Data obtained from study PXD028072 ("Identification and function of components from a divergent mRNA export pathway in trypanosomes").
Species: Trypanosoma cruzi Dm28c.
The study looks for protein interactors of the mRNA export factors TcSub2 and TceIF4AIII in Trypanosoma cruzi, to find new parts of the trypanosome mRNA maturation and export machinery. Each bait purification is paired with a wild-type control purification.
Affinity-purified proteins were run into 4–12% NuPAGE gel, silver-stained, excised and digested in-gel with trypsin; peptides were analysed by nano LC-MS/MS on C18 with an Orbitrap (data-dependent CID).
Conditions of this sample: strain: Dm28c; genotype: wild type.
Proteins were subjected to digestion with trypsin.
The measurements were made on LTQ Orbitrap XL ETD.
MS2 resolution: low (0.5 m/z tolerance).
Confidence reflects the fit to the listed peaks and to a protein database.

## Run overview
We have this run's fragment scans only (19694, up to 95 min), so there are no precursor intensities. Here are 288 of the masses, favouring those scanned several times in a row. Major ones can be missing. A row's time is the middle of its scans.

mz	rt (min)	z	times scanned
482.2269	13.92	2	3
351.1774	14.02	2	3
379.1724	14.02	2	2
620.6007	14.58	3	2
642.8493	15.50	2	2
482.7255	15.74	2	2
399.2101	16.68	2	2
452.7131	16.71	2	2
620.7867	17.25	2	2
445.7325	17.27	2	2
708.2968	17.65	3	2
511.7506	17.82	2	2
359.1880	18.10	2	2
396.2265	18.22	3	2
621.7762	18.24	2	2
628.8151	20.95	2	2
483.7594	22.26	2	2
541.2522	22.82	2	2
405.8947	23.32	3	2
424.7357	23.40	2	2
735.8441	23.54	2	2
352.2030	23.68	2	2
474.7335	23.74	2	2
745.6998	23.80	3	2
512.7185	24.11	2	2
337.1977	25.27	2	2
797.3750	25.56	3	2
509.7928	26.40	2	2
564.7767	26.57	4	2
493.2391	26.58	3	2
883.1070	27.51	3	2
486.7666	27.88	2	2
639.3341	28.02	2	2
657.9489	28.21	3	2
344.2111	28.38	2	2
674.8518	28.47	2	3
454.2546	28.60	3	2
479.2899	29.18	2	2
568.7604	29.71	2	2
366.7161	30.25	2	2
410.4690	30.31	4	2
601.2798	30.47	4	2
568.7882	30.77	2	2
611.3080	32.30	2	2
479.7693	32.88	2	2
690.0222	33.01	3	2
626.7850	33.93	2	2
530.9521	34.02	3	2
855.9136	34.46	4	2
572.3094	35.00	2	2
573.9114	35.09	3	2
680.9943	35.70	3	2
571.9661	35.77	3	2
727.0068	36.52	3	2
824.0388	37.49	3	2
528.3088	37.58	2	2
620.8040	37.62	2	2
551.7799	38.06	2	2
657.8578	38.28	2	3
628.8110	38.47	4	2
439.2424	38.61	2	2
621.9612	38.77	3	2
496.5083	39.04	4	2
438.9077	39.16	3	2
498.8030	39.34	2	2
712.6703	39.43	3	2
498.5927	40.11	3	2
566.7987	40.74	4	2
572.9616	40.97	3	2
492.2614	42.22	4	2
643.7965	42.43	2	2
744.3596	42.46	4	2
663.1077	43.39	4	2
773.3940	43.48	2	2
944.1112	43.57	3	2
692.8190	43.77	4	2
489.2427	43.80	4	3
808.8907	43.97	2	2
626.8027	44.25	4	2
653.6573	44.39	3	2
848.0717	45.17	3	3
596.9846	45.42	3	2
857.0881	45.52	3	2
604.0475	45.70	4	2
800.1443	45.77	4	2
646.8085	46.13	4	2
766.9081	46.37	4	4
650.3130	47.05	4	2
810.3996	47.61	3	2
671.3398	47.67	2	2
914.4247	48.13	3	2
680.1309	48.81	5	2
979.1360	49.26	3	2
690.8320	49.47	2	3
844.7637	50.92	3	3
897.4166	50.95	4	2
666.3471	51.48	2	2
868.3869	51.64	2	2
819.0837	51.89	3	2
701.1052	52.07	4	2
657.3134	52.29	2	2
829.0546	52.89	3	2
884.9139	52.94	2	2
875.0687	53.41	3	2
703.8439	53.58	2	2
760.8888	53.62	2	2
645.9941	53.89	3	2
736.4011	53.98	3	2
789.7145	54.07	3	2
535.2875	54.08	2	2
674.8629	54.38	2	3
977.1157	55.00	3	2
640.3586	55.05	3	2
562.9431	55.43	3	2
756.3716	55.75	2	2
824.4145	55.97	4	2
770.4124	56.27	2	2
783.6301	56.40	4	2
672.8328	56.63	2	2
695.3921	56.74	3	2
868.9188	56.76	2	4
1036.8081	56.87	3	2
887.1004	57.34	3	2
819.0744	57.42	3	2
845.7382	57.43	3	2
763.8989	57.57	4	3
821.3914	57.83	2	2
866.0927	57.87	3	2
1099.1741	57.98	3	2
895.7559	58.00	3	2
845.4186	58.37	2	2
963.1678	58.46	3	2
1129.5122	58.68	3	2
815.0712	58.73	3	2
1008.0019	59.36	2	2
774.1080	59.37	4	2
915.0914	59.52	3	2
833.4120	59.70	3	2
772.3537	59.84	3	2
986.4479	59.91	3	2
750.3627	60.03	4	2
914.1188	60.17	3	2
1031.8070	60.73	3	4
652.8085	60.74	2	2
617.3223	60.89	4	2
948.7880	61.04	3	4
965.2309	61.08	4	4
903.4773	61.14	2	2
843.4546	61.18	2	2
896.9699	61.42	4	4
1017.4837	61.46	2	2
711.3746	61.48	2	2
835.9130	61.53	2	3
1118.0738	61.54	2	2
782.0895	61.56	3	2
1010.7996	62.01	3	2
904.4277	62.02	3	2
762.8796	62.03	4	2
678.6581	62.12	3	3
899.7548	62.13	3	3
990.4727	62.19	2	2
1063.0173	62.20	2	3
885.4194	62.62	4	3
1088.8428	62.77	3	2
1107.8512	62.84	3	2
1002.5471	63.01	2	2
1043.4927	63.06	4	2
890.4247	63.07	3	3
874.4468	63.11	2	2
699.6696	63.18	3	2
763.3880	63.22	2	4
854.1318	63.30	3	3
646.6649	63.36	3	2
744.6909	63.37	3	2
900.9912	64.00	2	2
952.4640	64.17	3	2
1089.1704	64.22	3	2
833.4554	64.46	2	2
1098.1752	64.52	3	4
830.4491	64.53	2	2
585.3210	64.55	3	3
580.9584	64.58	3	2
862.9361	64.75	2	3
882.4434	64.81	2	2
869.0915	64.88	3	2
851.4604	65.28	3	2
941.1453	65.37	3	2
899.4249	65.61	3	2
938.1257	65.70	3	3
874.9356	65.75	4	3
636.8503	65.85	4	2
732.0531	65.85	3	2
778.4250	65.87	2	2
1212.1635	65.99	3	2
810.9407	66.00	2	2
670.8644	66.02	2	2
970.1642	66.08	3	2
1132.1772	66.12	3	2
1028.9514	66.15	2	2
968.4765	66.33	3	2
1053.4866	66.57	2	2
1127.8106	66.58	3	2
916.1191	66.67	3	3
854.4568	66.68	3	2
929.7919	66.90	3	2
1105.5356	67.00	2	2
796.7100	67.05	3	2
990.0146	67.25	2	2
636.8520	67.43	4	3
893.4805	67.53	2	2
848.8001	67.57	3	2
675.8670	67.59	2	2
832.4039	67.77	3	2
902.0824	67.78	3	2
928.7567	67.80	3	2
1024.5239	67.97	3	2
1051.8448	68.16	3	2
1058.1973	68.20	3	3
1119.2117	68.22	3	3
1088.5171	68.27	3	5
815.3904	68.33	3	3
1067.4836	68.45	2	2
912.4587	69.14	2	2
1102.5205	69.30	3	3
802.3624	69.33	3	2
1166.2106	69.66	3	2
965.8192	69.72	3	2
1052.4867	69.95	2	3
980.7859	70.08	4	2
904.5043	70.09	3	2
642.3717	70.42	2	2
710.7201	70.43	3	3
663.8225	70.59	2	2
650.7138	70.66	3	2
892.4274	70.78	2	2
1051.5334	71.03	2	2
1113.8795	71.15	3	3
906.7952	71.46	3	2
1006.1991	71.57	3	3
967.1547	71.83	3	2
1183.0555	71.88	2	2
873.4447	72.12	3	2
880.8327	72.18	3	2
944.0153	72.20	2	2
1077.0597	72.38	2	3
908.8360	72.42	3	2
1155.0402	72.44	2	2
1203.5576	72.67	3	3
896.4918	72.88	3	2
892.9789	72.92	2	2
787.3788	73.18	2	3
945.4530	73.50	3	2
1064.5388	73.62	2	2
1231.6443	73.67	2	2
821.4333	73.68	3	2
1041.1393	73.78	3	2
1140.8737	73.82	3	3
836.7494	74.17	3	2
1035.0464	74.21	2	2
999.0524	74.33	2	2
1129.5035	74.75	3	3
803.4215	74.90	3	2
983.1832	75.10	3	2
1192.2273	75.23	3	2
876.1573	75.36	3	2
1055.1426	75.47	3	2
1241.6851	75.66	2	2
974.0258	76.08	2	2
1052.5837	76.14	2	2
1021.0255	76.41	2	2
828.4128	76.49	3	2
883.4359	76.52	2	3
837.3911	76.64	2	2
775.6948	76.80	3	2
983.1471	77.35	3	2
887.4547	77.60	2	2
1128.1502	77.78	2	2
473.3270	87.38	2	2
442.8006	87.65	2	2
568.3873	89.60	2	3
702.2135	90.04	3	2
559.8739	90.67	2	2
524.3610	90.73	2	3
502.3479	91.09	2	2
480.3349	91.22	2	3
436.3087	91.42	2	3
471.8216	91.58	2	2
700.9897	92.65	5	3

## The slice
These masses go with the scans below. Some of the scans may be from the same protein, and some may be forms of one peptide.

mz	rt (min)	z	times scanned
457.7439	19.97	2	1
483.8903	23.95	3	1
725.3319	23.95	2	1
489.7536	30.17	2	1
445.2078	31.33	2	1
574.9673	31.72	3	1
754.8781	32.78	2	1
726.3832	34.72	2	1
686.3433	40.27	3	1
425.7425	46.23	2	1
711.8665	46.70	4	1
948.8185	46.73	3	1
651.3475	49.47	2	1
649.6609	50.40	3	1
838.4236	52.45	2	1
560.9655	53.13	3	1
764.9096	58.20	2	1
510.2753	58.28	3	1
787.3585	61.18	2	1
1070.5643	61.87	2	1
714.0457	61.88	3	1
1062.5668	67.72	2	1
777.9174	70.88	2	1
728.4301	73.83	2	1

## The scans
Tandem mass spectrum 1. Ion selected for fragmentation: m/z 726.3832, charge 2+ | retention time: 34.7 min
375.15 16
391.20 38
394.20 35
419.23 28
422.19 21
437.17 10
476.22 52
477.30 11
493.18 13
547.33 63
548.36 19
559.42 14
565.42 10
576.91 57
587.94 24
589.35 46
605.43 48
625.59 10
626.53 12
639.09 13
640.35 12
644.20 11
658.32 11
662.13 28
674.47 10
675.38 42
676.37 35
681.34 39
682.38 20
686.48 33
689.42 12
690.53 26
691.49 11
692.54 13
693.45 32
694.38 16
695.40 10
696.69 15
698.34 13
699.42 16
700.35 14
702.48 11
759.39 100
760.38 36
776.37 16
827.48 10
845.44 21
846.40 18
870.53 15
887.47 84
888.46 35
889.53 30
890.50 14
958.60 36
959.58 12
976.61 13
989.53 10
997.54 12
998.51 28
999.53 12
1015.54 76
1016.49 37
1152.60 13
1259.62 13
Labelled peaks: 759.39 [y7], 887.47 [y8], 1015.54 [y9], 547.33 [b5-H2O], 576.91 [y10++], 476.22 [y4], 605.43 [y11++], 589.35 [y5], 1016.49 [y9 iso1], 760.38 [y7 iso1], 888.46 [y8 iso1], 693.45 [b6], 419.23 [b4-H2O], 998.51 [y9-NH3], 662.13 [y12++], 845.44 [b8-H2O], 548.36 [b5-H2O iso1], 375.15 [y3], 694.38 [b6 iso1], 1259.62 [b12-H2O], 976.61 [b9], 1152.60 [y10], 999.53 [y9-NH3 iso1], 997.54 [y9-H2O], 477.30 [y4 iso1], 702.48 [y6], 437.17 [b4]
What it could be: {"ELGHQQGLITAER": 0.99}
Source protein: Uncharacterized protein (TCDM_08698, V5BGB6)

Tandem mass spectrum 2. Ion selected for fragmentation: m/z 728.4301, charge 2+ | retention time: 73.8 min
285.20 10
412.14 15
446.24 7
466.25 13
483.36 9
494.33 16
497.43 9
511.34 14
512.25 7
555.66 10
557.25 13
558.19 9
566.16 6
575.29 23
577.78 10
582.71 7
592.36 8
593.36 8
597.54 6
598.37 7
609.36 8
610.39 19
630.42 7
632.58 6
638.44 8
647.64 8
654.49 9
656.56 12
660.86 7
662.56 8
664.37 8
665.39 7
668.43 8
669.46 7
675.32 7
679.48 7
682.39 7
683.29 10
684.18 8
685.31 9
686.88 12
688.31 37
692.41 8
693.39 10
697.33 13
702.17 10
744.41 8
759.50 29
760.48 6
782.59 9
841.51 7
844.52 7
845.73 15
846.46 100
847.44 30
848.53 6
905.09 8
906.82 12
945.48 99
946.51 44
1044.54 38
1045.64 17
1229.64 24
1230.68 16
Labelled peaks: 846.46 [y7], 945.48 [b8], 946.51 [b8 iso1], 1044.54 [b9], 847.44 [y7 iso1], 610.39 [b5], 1045.64 [b9 iso1], 412.14 [y3], 511.34 [y4], 683.29 [y6], 497.43 [b4], 593.36 [b5-NH3], 592.36 [b5-H2O]
What it could be: {"LRARLYTAVHQK": 0.85}
Source protein: a variant or close relative of Uncharacterized protein (TCDM_08698, V5BGB6)

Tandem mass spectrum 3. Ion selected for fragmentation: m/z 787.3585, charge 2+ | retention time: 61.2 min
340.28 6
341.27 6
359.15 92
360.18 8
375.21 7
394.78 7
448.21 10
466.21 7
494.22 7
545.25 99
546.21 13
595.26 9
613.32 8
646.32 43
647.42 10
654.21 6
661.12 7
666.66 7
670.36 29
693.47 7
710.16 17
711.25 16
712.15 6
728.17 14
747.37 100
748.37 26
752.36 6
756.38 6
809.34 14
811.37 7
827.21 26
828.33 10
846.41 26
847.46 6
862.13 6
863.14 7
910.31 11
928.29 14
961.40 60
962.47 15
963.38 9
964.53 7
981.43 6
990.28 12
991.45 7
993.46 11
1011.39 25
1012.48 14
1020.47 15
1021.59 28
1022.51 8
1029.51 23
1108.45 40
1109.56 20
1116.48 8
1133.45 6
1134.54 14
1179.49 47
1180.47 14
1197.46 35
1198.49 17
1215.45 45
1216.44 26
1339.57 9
Labelled peaks: 747.37 [y6], 545.25 [y4], 359.15 [y3], 961.40 [y8], 1179.49 [y10], 1215.45 [b10], 646.32 [y5], 1108.45 [y9], 1197.46 [b10-H2O], 670.36 [y11++], 748.37 [y6 iso1], 846.41 [y7], 1216.44 [b10 iso1], 827.21 [b7], 1011.39 [b9-H2O], 1029.51 [b9], 1109.56 [y9 iso1], 1198.49 [b10-H2O iso1], 710.16 [b6-H2O], 962.47 [y8 iso1], 1180.47 [y10 iso1], 728.17 [b6], 809.34 [b7-H2O], 928.29 [b8], 1012.48 [b9-H2O iso1], 546.21 [y4 iso1], 910.31 [b8-H2O], 448.21 [b4-H2O], 647.42 [y5 iso1], 828.33 [b7 iso1], 1339.57 [y11], 595.26 [b5-H2O], 613.32 [b5], 360.18 [y3 iso1], 466.21 [b4], 847.46 [y7 iso1], 341.27 [y3-H2O]
What it could be: {"SFC[Carbamidomethyl]AFDVTTWPSR": 0.99}
Source protein: Uncharacterized protein (TCDM_08698, V5BGB6)

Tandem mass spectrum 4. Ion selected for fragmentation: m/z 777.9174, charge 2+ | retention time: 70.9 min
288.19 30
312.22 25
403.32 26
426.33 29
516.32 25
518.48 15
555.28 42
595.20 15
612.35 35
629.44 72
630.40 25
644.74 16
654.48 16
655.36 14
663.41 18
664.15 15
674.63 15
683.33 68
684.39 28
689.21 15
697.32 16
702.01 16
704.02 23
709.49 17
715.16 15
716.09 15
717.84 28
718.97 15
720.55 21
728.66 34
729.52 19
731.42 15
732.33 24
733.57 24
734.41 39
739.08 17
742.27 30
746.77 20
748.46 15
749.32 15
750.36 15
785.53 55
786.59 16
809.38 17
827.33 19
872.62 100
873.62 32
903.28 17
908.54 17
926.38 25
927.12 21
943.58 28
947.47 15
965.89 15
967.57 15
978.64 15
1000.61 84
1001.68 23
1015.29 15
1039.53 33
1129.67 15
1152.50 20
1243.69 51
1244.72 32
Labelled peaks: 872.62 [y8], 1000.61 [y10], 629.44 [y5], 683.33 [b6], 785.53 [y7], 1243.69 [y12], 555.28 [b4], 612.35 [b5], 728.66 [y6], 1039.53 [b10], 873.62 [y8 iso1], 1244.72 [y12 iso1], 288.19 [y2], 426.33 [b3], 684.39 [b6 iso1], 943.58 [y9], 403.32 [y3], 516.32 [y4], 926.38 [b9], 630.40 [y5 iso1], 312.22 [b2], 1001.68 [y10 iso1], 1152.50 [b11], 729.52 [y6 iso1], 827.33 [b8], 809.38 [b8-H2O], 908.54 [b9-H2O], 786.59 [y7 iso1], 1129.67 [y11], 595.20 [b5-NH3]
What it could be: {"[Delta:H(2)C(2)]-VWNEGASGVIIDLR": 0.90}
Source protein: a variant or close relative of Uncharacterized protein (TCDM_08698, V5BGB6)

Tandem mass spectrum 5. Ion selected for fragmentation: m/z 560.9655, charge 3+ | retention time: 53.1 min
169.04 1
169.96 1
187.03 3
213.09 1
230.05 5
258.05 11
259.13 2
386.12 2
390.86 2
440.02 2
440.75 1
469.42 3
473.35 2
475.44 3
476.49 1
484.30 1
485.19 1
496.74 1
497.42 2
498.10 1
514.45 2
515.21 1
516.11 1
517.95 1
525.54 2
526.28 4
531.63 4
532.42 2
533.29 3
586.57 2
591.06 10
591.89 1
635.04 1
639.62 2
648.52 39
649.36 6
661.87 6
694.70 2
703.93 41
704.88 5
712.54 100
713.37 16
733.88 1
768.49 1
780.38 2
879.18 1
Labelled peaks: 712.54 [y13++], 648.52 [y12++], 258.05 [b2], 591.06 [y11++], 230.05 [a2], 475.44 [y13+++], 390.86 [y7++]
What it could be: {"AWQDSTLVGHIANLR": 0.99}
Source protein: a variant or close relative of Uncharacterized protein (TCDM_08698, V5BGB6)

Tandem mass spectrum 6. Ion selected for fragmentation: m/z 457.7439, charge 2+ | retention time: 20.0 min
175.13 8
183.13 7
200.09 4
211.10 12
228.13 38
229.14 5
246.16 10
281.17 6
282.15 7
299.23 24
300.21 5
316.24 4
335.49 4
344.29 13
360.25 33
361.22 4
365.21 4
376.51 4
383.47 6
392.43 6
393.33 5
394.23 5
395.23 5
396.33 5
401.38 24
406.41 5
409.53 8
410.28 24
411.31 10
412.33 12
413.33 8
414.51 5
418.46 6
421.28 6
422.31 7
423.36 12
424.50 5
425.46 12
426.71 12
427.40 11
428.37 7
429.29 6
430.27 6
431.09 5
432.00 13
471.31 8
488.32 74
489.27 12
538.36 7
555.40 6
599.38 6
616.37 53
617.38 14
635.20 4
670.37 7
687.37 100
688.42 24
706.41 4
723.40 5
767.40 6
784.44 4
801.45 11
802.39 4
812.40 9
Labelled peaks: 687.37 [y6], 488.32 [y4], 616.37 [y5], 228.13 [b2], 360.25 [y3], 401.38 [y7++], 688.42 [y6 iso1], 299.23 [b3], 410.28 [b4-NH3], 617.38 [y5 iso1], 344.29 [y6++], 489.27 [y4 iso1], 211.10 [b2-NH3], 801.45 [y7], 427.40 [b4], 246.16 [y2], 175.13 [y1], 471.31 [y4-NH3], 282.15 [b3-NH3], 538.36 [b5-NH3], 670.37 [y6-NH3], 599.38 [y5-NH3], 555.40 [b5], 281.17 [b3-H2O], 723.40 [b7-NH3], 361.22 [y3 iso1], 784.44 [y7-NH3], 802.39 [y7 iso1]
What it could be: {"LNAQQNAR": 0.99}
Source protein: a variant or close relative of Uncharacterized protein (TCDM_08698, V5BGB6)

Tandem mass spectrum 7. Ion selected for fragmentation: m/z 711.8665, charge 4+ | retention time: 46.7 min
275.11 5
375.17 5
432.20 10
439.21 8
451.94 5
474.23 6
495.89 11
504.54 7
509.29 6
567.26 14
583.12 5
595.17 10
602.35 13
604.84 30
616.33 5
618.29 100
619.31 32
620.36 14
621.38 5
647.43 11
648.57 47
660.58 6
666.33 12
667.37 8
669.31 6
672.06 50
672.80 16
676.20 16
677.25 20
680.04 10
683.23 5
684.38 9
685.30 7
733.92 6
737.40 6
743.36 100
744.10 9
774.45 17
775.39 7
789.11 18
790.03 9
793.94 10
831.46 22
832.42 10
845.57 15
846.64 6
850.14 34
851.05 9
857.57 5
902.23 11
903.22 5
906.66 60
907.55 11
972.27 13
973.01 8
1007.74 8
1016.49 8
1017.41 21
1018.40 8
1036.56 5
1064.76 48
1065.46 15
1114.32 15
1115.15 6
Labelled peaks: 618.29 [y6], 743.36 [b22+++], 906.66 [b17++], 672.06 [b19+++], 1064.76 [b21++], 648.57 [b18+++], 850.14 [b16++], 619.31 [y6 iso1], 604.84 [b17+++], 831.46 [y9], 774.45 [y8], 1114.32 [b22++], 567.26 [b16+++], 972.27 [b18++], 832.42 [y9 iso1], 1016.49 [y11-NH3], 1007.74 [b19++], 775.39 [y8 iso1], 509.29 [a5], 451.94 [y10++]
What it could be: {"HVANDGVTTIPHQTNILMAGGVPSSATR": 0.99}
Source protein: a variant or close relative of Uncharacterized protein (TCDM_08698, V5BGB6)

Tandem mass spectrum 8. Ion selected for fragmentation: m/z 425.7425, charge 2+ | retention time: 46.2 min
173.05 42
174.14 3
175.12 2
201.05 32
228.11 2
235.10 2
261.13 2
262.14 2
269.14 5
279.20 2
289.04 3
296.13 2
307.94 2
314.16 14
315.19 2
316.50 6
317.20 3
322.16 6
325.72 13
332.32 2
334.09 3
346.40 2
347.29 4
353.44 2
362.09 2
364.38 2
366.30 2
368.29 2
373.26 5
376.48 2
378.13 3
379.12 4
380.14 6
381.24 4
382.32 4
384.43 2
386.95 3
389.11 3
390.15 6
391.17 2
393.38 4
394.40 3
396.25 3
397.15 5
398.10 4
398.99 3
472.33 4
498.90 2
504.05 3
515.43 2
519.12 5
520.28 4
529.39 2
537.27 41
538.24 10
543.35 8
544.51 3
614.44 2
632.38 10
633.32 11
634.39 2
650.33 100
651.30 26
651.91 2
Labelled peaks: 650.33 [y5], 173.05 [a2], 537.27 [y4], 201.05 [b2], 651.30 [y5 iso1], 314.16 [b3], 325.72 [y5++], 633.32 [y5-NH3], 632.38 [y5-H2O], 538.24 [y4 iso1], 322.16 [y2], 296.13 [b3-H2O], 175.12 [y1], 634.39 [y5-NH3 iso1]
What it could be: {"SLLNTFR": 0.75}
Source protein: Uncharacterized protein (TCDM_08698, V5BGB6), if the peptide is right

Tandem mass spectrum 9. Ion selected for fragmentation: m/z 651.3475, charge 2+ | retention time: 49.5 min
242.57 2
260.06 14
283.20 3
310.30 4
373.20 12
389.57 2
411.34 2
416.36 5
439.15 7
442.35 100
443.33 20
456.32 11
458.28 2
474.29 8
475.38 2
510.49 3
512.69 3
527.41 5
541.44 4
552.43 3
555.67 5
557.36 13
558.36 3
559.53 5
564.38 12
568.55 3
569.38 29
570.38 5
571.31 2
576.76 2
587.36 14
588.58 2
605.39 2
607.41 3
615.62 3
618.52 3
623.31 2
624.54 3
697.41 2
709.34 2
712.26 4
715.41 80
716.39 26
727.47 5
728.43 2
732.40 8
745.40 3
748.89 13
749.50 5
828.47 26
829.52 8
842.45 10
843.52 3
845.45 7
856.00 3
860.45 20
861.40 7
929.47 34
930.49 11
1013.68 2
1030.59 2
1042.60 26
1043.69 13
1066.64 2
Labelled peaks: 442.35 [y4], 715.41 [y7], 929.47 [y9], 569.38 [b5-H2O], 1042.60 [y10], 716.39 [y7 iso1], 828.47 [y8], 860.45 [b8], 443.33 [y4 iso1], 260.06 [b2], 587.36 [b5], 557.36 [y5], 1043.69 [y10 iso1], 373.20 [b3], 456.32 [b4-H2O or y9-H2O++], 930.49 [y9 iso1], 842.45 [b8-H2O], 829.52 [y8 iso1], 474.29 [b4], 861.40 [b8 iso1], 727.47 [b7-H2O], 558.36 [y5 iso1], 745.40 [b7], 475.38 [b4 iso1], 697.41 [y7-H2O]
What it could be: {"MQLTIASDPGIR": 0.99}
Source protein: Uncharacterized protein (TCDM_08698, V5BGB6)

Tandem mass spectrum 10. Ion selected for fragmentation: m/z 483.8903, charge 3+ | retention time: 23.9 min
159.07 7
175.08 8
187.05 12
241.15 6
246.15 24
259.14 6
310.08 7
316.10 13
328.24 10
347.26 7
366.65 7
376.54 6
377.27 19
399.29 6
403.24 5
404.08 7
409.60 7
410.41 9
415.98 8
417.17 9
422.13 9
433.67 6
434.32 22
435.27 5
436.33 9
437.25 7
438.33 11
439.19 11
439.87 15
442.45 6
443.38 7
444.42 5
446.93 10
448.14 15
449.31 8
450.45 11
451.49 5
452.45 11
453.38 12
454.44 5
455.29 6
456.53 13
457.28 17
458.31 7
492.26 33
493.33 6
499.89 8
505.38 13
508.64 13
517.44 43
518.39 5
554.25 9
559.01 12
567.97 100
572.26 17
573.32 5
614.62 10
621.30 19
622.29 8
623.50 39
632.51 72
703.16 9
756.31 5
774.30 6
Labelled peaks: 567.97 [y11++], 632.51 [y12++], 517.44 [y10++], 623.50 [y12-H2O++], 434.32 [y4], 316.10 [b3], 505.38 [y5], 187.05 [b2], 453.38 [y8++], 417.17 [b4], 422.13 [y12+++], 499.89 [b10-H2O++], 175.08 [y1], 159.07 [a2], 347.26 [y3], 259.14 [y2-NH3], 435.27 [y4 iso1]
What it could be: {"DAETAGRDEASATR": 0.99}
Source protein: Uncharacterized protein (TCDM_08698, V5BGB6)

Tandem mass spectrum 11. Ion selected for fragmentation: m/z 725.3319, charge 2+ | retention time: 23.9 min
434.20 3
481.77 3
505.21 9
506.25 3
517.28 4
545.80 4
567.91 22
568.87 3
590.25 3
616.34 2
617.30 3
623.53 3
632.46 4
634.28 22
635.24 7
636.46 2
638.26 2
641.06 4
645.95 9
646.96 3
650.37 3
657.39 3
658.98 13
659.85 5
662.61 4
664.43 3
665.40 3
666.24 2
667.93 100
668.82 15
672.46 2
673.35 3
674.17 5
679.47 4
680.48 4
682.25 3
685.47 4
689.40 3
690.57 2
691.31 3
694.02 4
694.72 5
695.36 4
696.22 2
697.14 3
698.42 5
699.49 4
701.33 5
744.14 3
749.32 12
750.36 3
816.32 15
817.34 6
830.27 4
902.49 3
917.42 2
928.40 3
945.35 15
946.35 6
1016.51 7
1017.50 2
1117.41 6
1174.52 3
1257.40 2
The same neutral mass as scan 10, in a different charge state and at about the same time. Shared peaks include that scan's y4, y5 and y11++.
Labelled peaks: 667.93 [y13++], 567.91 [y11++], 634.28 [y6], 816.32 [b8], 945.35 [b9], 658.98 [y13-H2O++], 749.32 [y7], 505.21 [y5], 635.24 [y6 iso1], 946.35 [b9 iso1], 817.34 [b8 iso1], 701.33 [b7], 750.36 [y7 iso1], 434.20 [y4], 673.35 [a7], 1174.52 [b12], 506.25 [y5 iso1], 928.40 [b9-NH3], 617.30 [y6-NH3], 616.34 [y6-H2O]
What it could be: {"DAETAGRDEASATR": 0.99}
Source protein: Uncharacterized protein (TCDM_08698, V5BGB6)

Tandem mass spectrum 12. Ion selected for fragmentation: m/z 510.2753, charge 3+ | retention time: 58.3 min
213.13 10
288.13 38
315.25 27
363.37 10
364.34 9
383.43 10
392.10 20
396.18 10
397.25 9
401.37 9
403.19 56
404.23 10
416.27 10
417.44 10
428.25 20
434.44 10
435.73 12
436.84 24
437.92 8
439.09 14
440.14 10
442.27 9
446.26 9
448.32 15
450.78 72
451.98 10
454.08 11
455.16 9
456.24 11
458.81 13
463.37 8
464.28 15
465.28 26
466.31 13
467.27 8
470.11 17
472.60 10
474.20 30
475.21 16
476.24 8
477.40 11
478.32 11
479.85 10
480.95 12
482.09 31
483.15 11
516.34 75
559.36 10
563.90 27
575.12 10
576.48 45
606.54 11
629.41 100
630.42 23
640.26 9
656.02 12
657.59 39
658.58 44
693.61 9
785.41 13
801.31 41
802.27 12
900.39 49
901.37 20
Compared with scan 4, this peptide measures about 26.02 Da lighter. Recurring here: scan 4's y2, y3, y4, y5 and y7. Shifted by that mass: scan 4's b8 to 801.31, b9 to 900.39.
Labelled peaks: 629.41 [y5], 516.34 [y4], 450.78 [b9++], 403.19 [y3], 900.39 [b9], 801.31 [b8], 288.13 [y2], 563.90 [b11++], 436.84 [y8++], 630.42 [y5 iso1], 901.37 [b9 iso1], 785.41 [y7], 802.27 [b8 iso1], 404.23 [y3 iso1], 640.26 [b6-NH3], 401.37 [b8++]
What it could be: {"VWNEGASGVIIDLR": 0.99}
Source protein: a variant or close relative of Uncharacterized protein (TCDM_08698, V5BGB6)

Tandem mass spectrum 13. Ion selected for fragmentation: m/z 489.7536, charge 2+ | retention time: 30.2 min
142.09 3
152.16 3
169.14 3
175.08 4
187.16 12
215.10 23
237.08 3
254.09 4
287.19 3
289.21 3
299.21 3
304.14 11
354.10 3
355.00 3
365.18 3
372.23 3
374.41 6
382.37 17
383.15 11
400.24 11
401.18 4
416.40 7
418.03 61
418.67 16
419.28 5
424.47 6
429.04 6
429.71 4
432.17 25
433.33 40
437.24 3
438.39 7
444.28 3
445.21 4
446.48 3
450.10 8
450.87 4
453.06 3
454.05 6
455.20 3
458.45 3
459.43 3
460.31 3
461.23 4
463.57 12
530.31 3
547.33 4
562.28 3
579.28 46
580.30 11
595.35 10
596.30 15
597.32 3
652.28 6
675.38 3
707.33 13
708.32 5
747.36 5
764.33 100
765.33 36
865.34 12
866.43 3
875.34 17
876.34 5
Labelled peaks: 764.33 [y6], 579.28 [y4], 433.33 [y7++], 765.33 [y6 iso1], 432.17 [y3], 215.10 [b2], 707.33 [y5], 187.16 [a2], 865.34 [y7], 400.24 [b4], 580.30 [y4 iso1], 304.14 [y2], 708.32 [y5 iso1], 747.36 [y6-NH3], 547.33 [b5], 175.08 [y1], 254.09 [b3-H2O], 401.18 [b4 iso1], 866.43 [y7 iso1], 562.28 [y4-NH3], 675.38 [b6], 287.19 [y2-NH3], 372.23 [a4], 530.31 [b5-NH3]
What it could be: {"LTGQFQER": 0.99}
Source protein: Uncharacterized protein (TCDM_08698, V5BGB6)

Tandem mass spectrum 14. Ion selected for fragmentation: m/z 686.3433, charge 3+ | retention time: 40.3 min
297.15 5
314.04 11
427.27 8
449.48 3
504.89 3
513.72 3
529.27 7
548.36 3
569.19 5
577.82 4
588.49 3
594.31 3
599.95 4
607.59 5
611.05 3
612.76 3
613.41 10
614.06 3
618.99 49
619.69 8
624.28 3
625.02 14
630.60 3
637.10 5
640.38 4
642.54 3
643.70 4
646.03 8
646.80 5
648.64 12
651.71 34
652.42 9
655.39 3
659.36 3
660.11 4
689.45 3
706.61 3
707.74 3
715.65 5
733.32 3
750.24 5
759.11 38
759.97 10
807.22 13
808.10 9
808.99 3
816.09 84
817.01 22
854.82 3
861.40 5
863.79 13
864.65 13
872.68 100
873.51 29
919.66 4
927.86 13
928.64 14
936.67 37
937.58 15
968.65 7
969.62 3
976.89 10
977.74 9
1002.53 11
Labelled peaks: 872.68 [y15++], 816.09 [y14++], 759.11 [y13++], 936.67 [y16++], 651.71 [y11++], 625.02 [y16+++], 648.64 [y17+++], 314.04 [b3], 427.27 [b4], 297.15 [b3-NH3], 577.82 [y10++], 513.72 [y9++], 689.45 [y6], 588.49 [y5]
What it could be: {"NAQLNSQFQEAHTNLSVR": 0.99}
Source protein: a variant or close relative of Uncharacterized protein (TCDM_08698, V5BGB6)

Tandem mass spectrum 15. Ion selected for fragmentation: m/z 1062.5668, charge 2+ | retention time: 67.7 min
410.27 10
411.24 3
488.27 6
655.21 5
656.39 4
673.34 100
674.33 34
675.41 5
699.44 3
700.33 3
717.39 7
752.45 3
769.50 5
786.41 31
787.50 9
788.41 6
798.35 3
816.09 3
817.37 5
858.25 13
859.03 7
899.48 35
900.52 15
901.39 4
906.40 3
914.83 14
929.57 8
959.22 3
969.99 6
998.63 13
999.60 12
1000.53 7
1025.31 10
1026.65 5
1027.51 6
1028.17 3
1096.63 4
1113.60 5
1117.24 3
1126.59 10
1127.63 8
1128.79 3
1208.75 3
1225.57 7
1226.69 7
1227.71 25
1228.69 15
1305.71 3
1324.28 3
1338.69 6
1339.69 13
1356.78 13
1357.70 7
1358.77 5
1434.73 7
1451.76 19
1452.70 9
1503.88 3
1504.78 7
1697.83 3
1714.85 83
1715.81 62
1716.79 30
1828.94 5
Labelled peaks: 673.34 [y7], 1714.85 [y16], 1715.81 [y16 iso1], 899.48 [y9], 674.33 [y7 iso1], 786.41 [y8], 1227.71 [y12], 1451.76 [b13], 1228.69 [y12 iso1], 900.52 [y9 iso1], 914.83 [y17++], 998.63 [y10], 1356.78 [y13], 1339.69 [y13-NH3], 858.25 [y16++], 410.27 [b4], 1126.59 [b10 or y11], 787.50 [y8 iso1], 1452.70 [b13 iso1], 1357.70 [y13 iso1], 1434.73 [b13-NH3], 1225.57 [b11], 488.27 [y5-NH3], 769.50 [y8-NH3], 411.24 [b4 iso1], 752.45 [y14++], 1208.75 [b11-NH3], 1503.88 [y14], 1697.83 [y16-NH3]
What it could be: {"APQIPNFETQVLLPAMGAAR": 0.99}
Source protein: a variant or close relative of Uncharacterized protein (TCDM_08698, V5BGB6)

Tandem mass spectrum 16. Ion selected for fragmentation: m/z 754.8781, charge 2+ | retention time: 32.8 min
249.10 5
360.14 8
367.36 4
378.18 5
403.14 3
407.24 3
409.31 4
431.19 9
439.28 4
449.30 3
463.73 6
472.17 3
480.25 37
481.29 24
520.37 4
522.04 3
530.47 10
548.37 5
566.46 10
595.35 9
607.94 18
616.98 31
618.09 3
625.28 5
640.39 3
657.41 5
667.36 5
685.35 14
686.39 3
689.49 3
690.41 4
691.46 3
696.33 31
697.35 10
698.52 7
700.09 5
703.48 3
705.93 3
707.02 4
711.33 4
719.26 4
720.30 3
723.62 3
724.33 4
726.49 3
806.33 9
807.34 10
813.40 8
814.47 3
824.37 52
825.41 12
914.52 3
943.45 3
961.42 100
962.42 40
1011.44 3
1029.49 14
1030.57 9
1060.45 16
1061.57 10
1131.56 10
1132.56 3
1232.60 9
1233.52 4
Labelled peaks: 961.42 [y8], 824.37 [y7], 962.42 [y8 iso1], 480.25 [y4], 616.98 [y11++], 696.33 [y6], 607.94 [y11-H2O++], 1060.45 [y9], 685.35 [b6], 1029.49 [b9], 825.41 [y7 iso1], 807.34 [y7-NH3], 1061.57 [y9 iso1], 1131.56 [y10], 697.35 [y6 iso1], 566.46 [y10++], 1232.60 [y11], 431.19 [b4-H2O], 1030.57 [b9 iso1], 806.33 [y7-H2O], 595.35 [y5], 813.40 [b7], 360.14 [b3-H2O], 548.37 [b5], 667.36 [b6-H2O], 249.10 [a2], 378.18 [b3], 657.41 [a6], 1233.52 [y11 iso1], 409.31 [y3], 520.37 [a5], 914.52 [b8], 686.39 [b6 iso1], 814.47 [b7 iso1], 943.45 [y8-H2O], 1132.56 [y10 iso1], 1011.44 [b9-H2O], 449.30 [b4]
What it could be: {"LYTAVHQTDAYAR": 0.99}
Source protein: Uncharacterized protein (TCDM_08698, V5BGB6)

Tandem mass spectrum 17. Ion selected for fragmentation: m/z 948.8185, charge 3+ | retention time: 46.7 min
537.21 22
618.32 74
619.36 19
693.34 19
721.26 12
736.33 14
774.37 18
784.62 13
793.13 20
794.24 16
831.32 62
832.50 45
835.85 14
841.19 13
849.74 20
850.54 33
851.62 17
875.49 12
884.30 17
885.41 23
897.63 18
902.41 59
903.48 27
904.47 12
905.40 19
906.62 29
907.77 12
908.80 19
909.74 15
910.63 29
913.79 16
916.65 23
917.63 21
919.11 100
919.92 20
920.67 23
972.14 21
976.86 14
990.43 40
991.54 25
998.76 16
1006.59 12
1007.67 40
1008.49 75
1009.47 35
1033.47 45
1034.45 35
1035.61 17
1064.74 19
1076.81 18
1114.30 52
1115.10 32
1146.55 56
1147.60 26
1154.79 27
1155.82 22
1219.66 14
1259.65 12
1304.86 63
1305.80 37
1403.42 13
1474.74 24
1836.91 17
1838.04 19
The same neutral mass as scan 7, at another charge and at about the same time. The peaks in common include that scan's b17++, b18++, b19++, b21++, b22++, y6, y8 and y9.
Labelled peaks: 919.11 [y18++], 1008.49 [b10], 618.32 [y6], 1304.86 [y26++], 831.32 [y9], 902.41 [y10], 1146.55 [y12], 1114.30 [b22++], 1033.47 [y11], 990.43 [b10-H2O], 1007.67 [b19++], 1034.45 [y11 iso1], 1009.47 [b10 iso1], 906.62 [b17++], 1154.79 [y23++], 903.48 [y10 iso1], 1147.60 [y12 iso1], 991.54 [b10-H2O iso1], 1474.74 [y15], 885.41 [y10-NH3], 537.21 [b5], 972.14 [b18++], 1838.04 [y18 iso1], 693.34 [b7], 619.36 [y6 iso1], 1064.74 [b21++], 774.37 [y8], 1076.81 [y21++], 1836.91 [y18], 736.33 [b14++], 1259.65 [y13]
What it could be: {"HVANDGVTTIPHQTNILMAGGVPSSATR": 0.99}
Source protein: a variant or close relative of Uncharacterized protein (TCDM_08698, V5BGB6)

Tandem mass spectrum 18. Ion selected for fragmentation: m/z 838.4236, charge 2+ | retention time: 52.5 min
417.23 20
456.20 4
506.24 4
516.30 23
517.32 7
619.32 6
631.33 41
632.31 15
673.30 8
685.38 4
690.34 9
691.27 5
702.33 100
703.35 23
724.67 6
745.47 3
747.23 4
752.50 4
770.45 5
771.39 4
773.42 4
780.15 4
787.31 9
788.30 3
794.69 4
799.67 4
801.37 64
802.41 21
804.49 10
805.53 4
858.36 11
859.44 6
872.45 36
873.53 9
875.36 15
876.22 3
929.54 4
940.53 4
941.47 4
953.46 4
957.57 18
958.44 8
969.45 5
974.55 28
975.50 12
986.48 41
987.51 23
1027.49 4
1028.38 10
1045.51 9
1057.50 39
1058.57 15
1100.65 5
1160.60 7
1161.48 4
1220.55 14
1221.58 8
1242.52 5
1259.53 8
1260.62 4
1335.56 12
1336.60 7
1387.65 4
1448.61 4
Labelled peaks: 702.33 [y6], 801.37 [y7], 631.33 [y5], 986.48 [y9], 1057.50 [y10], 872.45 [y8], 974.55 [b9], 703.35 [y6 iso1], 987.51 [y9 iso1], 516.30 [y4], 802.41 [y7 iso1], 417.23 [y3], 1058.57 [y10 iso1], 875.36 [b8], 632.31 [y5 iso1], 1220.55 [y11], 1335.56 [y12], 975.50 [b9 iso1], 858.36 [b8-NH3], 804.49 [b7], 1045.51 [b10], 787.31 [b7-NH3], 690.34 [b6], 873.53 [y8 iso1], 1259.53 [b12], 673.30 [b6-NH3], 1221.58 [y11 iso1], 1336.60 [y12 iso1], 1160.60 [b11], 517.32 [y4 iso1], 619.32 [b5], 859.44 [b8-NH3 iso1], 1242.52 [b12-NH3], 969.45 [y9-NH3], 456.20 [b4], 685.38 [y6-NH3], 1260.62 [b12 iso1], 1161.48 [b11 iso1], 1387.65 [b13], 1027.49 [b10-H2O], 1448.61 [y13], 805.53 [b7 iso1], 876.22 [b8 iso1], 788.30 [b7-NH3 iso1]
What it could be: {"LNIDYANAVADVQNR": 0.99}
Source protein: a variant or close relative of Uncharacterized protein (TCDM_08698, V5BGB6)

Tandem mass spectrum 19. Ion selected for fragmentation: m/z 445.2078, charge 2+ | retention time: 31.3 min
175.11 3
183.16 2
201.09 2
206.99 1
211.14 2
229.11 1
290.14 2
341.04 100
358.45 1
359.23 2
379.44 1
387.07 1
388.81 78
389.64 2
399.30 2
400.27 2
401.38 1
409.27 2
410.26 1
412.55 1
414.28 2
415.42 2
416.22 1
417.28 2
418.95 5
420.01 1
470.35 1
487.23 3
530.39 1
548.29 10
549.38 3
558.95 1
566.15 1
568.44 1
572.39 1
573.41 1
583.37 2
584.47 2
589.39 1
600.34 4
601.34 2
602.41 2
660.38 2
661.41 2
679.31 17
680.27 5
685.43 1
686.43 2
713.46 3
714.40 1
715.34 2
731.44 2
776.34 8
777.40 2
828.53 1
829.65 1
Labelled peaks: 388.81 [y6++], 679.31 [y5], 548.29 [y4], 776.34 [y6], 680.27 [y5 iso1], 600.34 [b5], 175.11 [y1], 549.38 [y4 iso1], 183.16 [a2], 211.14 [b2], 290.14 [y2], 777.40 [y6 iso1], 601.34 [b5 iso1]
What it could be: {"LPMEEDR": 0.99}
Source protein: Uncharacterized protein (TCDM_08698, V5BGB6)

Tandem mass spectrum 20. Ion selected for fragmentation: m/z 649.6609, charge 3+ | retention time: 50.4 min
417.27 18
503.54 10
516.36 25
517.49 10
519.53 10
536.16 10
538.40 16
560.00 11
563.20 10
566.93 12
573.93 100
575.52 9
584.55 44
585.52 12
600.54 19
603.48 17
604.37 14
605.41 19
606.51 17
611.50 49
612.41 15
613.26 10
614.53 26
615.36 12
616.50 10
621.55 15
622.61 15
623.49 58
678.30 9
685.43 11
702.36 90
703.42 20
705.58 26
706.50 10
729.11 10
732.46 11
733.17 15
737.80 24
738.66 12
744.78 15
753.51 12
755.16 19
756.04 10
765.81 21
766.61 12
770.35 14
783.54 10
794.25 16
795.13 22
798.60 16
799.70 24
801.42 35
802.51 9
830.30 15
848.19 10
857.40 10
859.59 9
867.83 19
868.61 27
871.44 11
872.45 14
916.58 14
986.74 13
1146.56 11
Against scan 18, this peptide measures about 271.13 Da heavier. The peaks in common include that scan's y3, y4, y6 and y7. Moved by the same mass: that scan's b8 to 1146.56 (b10 here).
Labelled peaks: 573.93 [b10++], 702.36 [y6], 623.49 [b11++], 801.42 [y7], 516.36 [y4], 765.81 [b14++], 703.42 [y6 iso1], 417.27 [y3], 538.40 [b9++], 916.58 [y16++], 872.45 [y8 or b7-H2O], 1146.56 [b10], 517.49 [y4 iso1], 802.51 [y7 iso1]
What it could be: {"DRLNIDYANAVADVQNR": 0.99}
Source protein: a variant or close relative of Uncharacterized protein (TCDM_08698, V5BGB6)

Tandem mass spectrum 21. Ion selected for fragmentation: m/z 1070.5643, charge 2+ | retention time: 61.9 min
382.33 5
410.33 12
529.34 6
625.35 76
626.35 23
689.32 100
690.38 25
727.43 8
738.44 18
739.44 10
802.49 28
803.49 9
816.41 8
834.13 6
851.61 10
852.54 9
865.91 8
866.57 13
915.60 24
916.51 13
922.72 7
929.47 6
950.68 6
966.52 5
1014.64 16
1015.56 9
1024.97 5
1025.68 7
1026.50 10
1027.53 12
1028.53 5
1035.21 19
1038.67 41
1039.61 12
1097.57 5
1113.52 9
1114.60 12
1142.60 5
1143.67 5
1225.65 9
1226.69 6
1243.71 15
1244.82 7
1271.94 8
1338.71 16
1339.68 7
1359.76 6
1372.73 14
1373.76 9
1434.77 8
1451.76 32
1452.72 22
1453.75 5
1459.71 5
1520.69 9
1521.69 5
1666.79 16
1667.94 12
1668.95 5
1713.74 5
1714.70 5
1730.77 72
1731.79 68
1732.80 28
Relative to scan 15, this peptide measures about 15.99 Da heavier. Shared peaks include scan 15's b4, b11 and b13. Moved by the same mass: that scan's y7 to 689.32, y8 to 802.49, y9 to 915.60, y10 to 1014.64, y12 to 1243.71.
Labelled peaks: 689.32 [y7], 1730.77 [y16], 1731.79 [y16 iso1], 1451.76 [b13], 802.49 [y8], 690.38 [y7 iso1], 915.60 [y9], 1452.72 [b13 iso1], 1035.21 [y19++], 1014.64 [y10], 1338.71 [b12], 1243.71 [y12], 1372.73 [y13], 916.51 [y9 iso1], 410.33 [b4], 803.49 [y8 iso1], 1373.76 [y13 iso1], 1225.65 [b11], 1015.56 [y10 iso1], 865.91 [y16++], 1434.77 [b13-NH3], 1244.82 [y12 iso1], 1339.68 [b12 iso1], 922.72 [y17++], 382.33 [a4], 1142.60 [y11]
What it could be: {"APQIPNFETQVLLPAM[Oxidation]GAAR": 0.99}
Source protein: a variant or close relative of Uncharacterized protein (TCDM_08698, V5BGB6)

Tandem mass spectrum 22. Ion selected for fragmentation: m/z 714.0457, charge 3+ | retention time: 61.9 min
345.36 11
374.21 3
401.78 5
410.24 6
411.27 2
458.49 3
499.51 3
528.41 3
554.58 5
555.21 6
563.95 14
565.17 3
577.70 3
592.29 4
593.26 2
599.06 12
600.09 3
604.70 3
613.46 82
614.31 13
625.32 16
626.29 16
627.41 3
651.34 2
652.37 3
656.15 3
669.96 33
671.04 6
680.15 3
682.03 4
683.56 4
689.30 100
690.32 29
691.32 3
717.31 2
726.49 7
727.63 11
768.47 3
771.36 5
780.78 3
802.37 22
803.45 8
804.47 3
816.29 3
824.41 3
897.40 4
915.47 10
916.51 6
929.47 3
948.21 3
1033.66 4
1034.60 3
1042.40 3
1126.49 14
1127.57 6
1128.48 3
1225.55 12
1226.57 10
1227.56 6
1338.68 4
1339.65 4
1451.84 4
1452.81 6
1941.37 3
The same neutral mass as scan 21, in a different charge state and at about the same time. Recurring here: that scan's b4, b11, b12, b13, y7, y8 and y9.
Labelled peaks: 689.30 [y7], 613.46 [b11++], 669.96 [b12++], 690.32 [y7 iso1], 802.37 [y8], 1126.49 [b10], 563.95 [b10++], 1225.55 [b11], 345.36 [y7++], 1226.57 [b11 iso1], 915.47 [y9], 803.45 [y8 iso1], 726.49 [b13++], 1127.57 [b10 iso1], 410.24 [b4], 916.51 [y9 iso1], 401.78 [y8++], 1451.84 [b13], 1338.68 [b12], 1339.65 [b12 iso1], 592.29 [y6], 897.40 [b8], 374.21 [y4], 768.47 [b7], 411.27 [b4 iso1], 717.31 [b13-H2O++]
What it could be: {"APQIPNFETQVLLPAM[Oxidation]GAAR": 0.99}
Source protein: a variant or close relative of Uncharacterized protein (TCDM_08698, V5BGB6)

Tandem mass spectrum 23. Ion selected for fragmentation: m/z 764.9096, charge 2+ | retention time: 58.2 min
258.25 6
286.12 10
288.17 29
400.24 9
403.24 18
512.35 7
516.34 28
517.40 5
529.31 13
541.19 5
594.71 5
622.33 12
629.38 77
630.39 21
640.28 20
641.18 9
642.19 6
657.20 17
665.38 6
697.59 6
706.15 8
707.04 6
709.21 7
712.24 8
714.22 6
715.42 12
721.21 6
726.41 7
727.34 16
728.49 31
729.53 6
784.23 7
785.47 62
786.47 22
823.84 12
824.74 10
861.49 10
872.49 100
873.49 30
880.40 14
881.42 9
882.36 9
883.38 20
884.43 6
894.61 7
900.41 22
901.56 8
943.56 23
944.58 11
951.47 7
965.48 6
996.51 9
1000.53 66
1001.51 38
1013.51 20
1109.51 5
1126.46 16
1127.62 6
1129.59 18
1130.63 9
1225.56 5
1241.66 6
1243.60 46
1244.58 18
The same neutral mass as scan 12, at another charge and at about the same time. The peaks in common include scan 12's b9, y2, y3, y4, y5 and y7.
Labelled peaks: 872.49 [y8], 629.38 [y5], 1000.53 [y10], 785.47 [y7], 1243.60 [y12], 1001.51 [y10 iso1], 728.49 [y6], 873.49 [y8 iso1], 288.17 [y2], 516.34 [y4], 943.56 [y9], 900.41 [b9], 786.47 [y7 iso1], 630.39 [y5 iso1], 883.38 [b9-NH3], 1013.51 [b10], 640.28 [b6-NH3], 403.24 [y3], 1244.58 [y12 iso1], 1129.59 [y11], 657.20 [b6], 1126.46 [b11], 727.34 [b7-NH3], 529.31 [b4], 622.33 [y12++], 715.42 [y13++], 944.58 [y9 iso1], 286.12 [b2], 400.24 [b3], 1130.63 [y11 iso1], 641.18 [b6-NH3 iso1], 996.51 [b10-NH3], 901.56 [b9 iso1], 784.23 [b8-NH3], 726.41 [b7-H2O], 729.53 [y6 iso1], 1241.66 [b12], 1127.62 [b11 iso1], 884.43 [b9-NH3 iso1], 258.25 [a2], 1109.51 [b11-NH3], 517.40 [y4 iso1], 1225.56 [y12-H2O]
What it could be: {"VWNEGASGVIIDLR": 0.99}
Source protein: a variant or close relative of Uncharacterized protein (TCDM_08698, V5BGB6)

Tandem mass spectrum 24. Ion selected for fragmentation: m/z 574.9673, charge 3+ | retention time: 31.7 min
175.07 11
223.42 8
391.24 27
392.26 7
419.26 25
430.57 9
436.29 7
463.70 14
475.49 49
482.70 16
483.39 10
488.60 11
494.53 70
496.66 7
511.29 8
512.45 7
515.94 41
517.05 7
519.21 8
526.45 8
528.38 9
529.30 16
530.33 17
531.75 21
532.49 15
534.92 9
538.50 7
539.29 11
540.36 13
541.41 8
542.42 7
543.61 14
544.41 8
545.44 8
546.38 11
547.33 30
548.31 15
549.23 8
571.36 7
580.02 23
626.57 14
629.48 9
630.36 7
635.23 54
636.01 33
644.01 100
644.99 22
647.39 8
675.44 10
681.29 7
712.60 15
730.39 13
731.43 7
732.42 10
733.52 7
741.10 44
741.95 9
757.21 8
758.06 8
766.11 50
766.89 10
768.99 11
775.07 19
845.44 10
Labelled peaks: 644.01 [y11++], 494.53 [y13+++], 766.11 [b14-H2O++], 475.49 [y12+++], 741.10 [y13++], 515.94 [y9++], 547.33 [b5-H2O], 419.26 [b4-H2O], 580.02 [y10++], 775.07 [b14++], 712.60 [y12++], 730.39 [y6-NH3], 175.07 [y1], 539.29 [b10++], 731.43 [y6-NH3 iso1]
What it could be: {"ELGHQQGLITAERDR": 0.99}
Source protein: a variant or close relative of Uncharacterized protein (TCDM_08698, V5BGB6)

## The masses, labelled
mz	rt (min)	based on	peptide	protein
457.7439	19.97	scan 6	LNAQQNAR	a variant or close relative of Uncharacterized protein (V5BGB6)
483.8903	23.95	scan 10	DAETAGRDEASATR	Uncharacterized protein (V5BGB6)
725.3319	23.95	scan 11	DAETAGRDEASATR	Uncharacterized protein (V5BGB6)
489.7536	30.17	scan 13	LTGQFQER	Uncharacterized protein (V5BGB6)
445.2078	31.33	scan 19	LPMEEDR	Uncharacterized protein (V5BGB6)
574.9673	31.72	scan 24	ELGHQQGLITAERDR	a variant or close relative of Uncharacterized protein (V5BGB6)
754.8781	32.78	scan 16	LYTAVHQTDAYAR	Uncharacterized protein (V5BGB6)
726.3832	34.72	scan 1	ELGHQQGLITAER	Uncharacterized protein (V5BGB6)
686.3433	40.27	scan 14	NAQLNSQFQEAHTNLSVR	a variant or close relative of Uncharacterized protein (V5BGB6)
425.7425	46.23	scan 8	SLLNTFR (uncertain)	Uncharacterized protein (V5BGB6), if the peptide is right
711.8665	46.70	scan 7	HVANDGVTTIPHQTNILMAGGVPSSATR	a variant or close relative of Uncharacterized protein (V5BGB6)
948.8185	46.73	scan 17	HVANDGVTTIPHQTNILMAGGVPSSATR	a variant or close relative of Uncharacterized protein (V5BGB6)
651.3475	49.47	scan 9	MQLTIASDPGIR	Uncharacterized protein (V5BGB6)
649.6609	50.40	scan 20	DRLNIDYANAVADVQNR	a variant or close relative of Uncharacterized protein (V5BGB6)
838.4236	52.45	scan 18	LNIDYANAVADVQNR	a variant or close relative of Uncharacterized protein (V5BGB6)
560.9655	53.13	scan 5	AWQDSTLVGHIANLR	a variant or close relative of Uncharacterized protein (V5BGB6)
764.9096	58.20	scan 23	VWNEGASGVIIDLR	a variant or close relative of Uncharacterized protein (V5BGB6)
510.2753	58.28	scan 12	VWNEGASGVIIDLR	a variant or close relative of Uncharacterized protein (V5BGB6)
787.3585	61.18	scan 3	SFC[Carbamidomethyl]AFDVTTWPSR	Uncharacterized protein (V5BGB6)
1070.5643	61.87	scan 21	APQIPNFETQVLLPAM[Oxidation]GAAR	a variant or close relative of Uncharacterized protein (V5BGB6)
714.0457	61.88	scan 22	APQIPNFETQVLLPAM[Oxidation]GAAR	a variant or close relative of Uncharacterized protein (V5BGB6)
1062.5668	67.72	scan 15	APQIPNFETQVLLPAMGAAR	a variant or close relative of Uncharacterized protein (V5BGB6)
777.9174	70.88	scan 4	[Delta:H(2)C(2)]-VWNEGASGVIIDLR	a variant or close relative of Uncharacterized protein (V5BGB6)
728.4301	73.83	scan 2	LRARLYTAVHQK	a variant or close relative of Uncharacterized protein (V5BGB6)

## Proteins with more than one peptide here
- Scans 1, 2, 3, 4, 5, 6, 7, 9, 10, 11, 12, 13, 14, 15, 16, 17, 18, 19, 20, 21, 22, 23 and 24: 17 peptides of Uncharacterized protein (TCDM_08698, V5BGB6) or of its close relatives. Scan 8 may belong here too.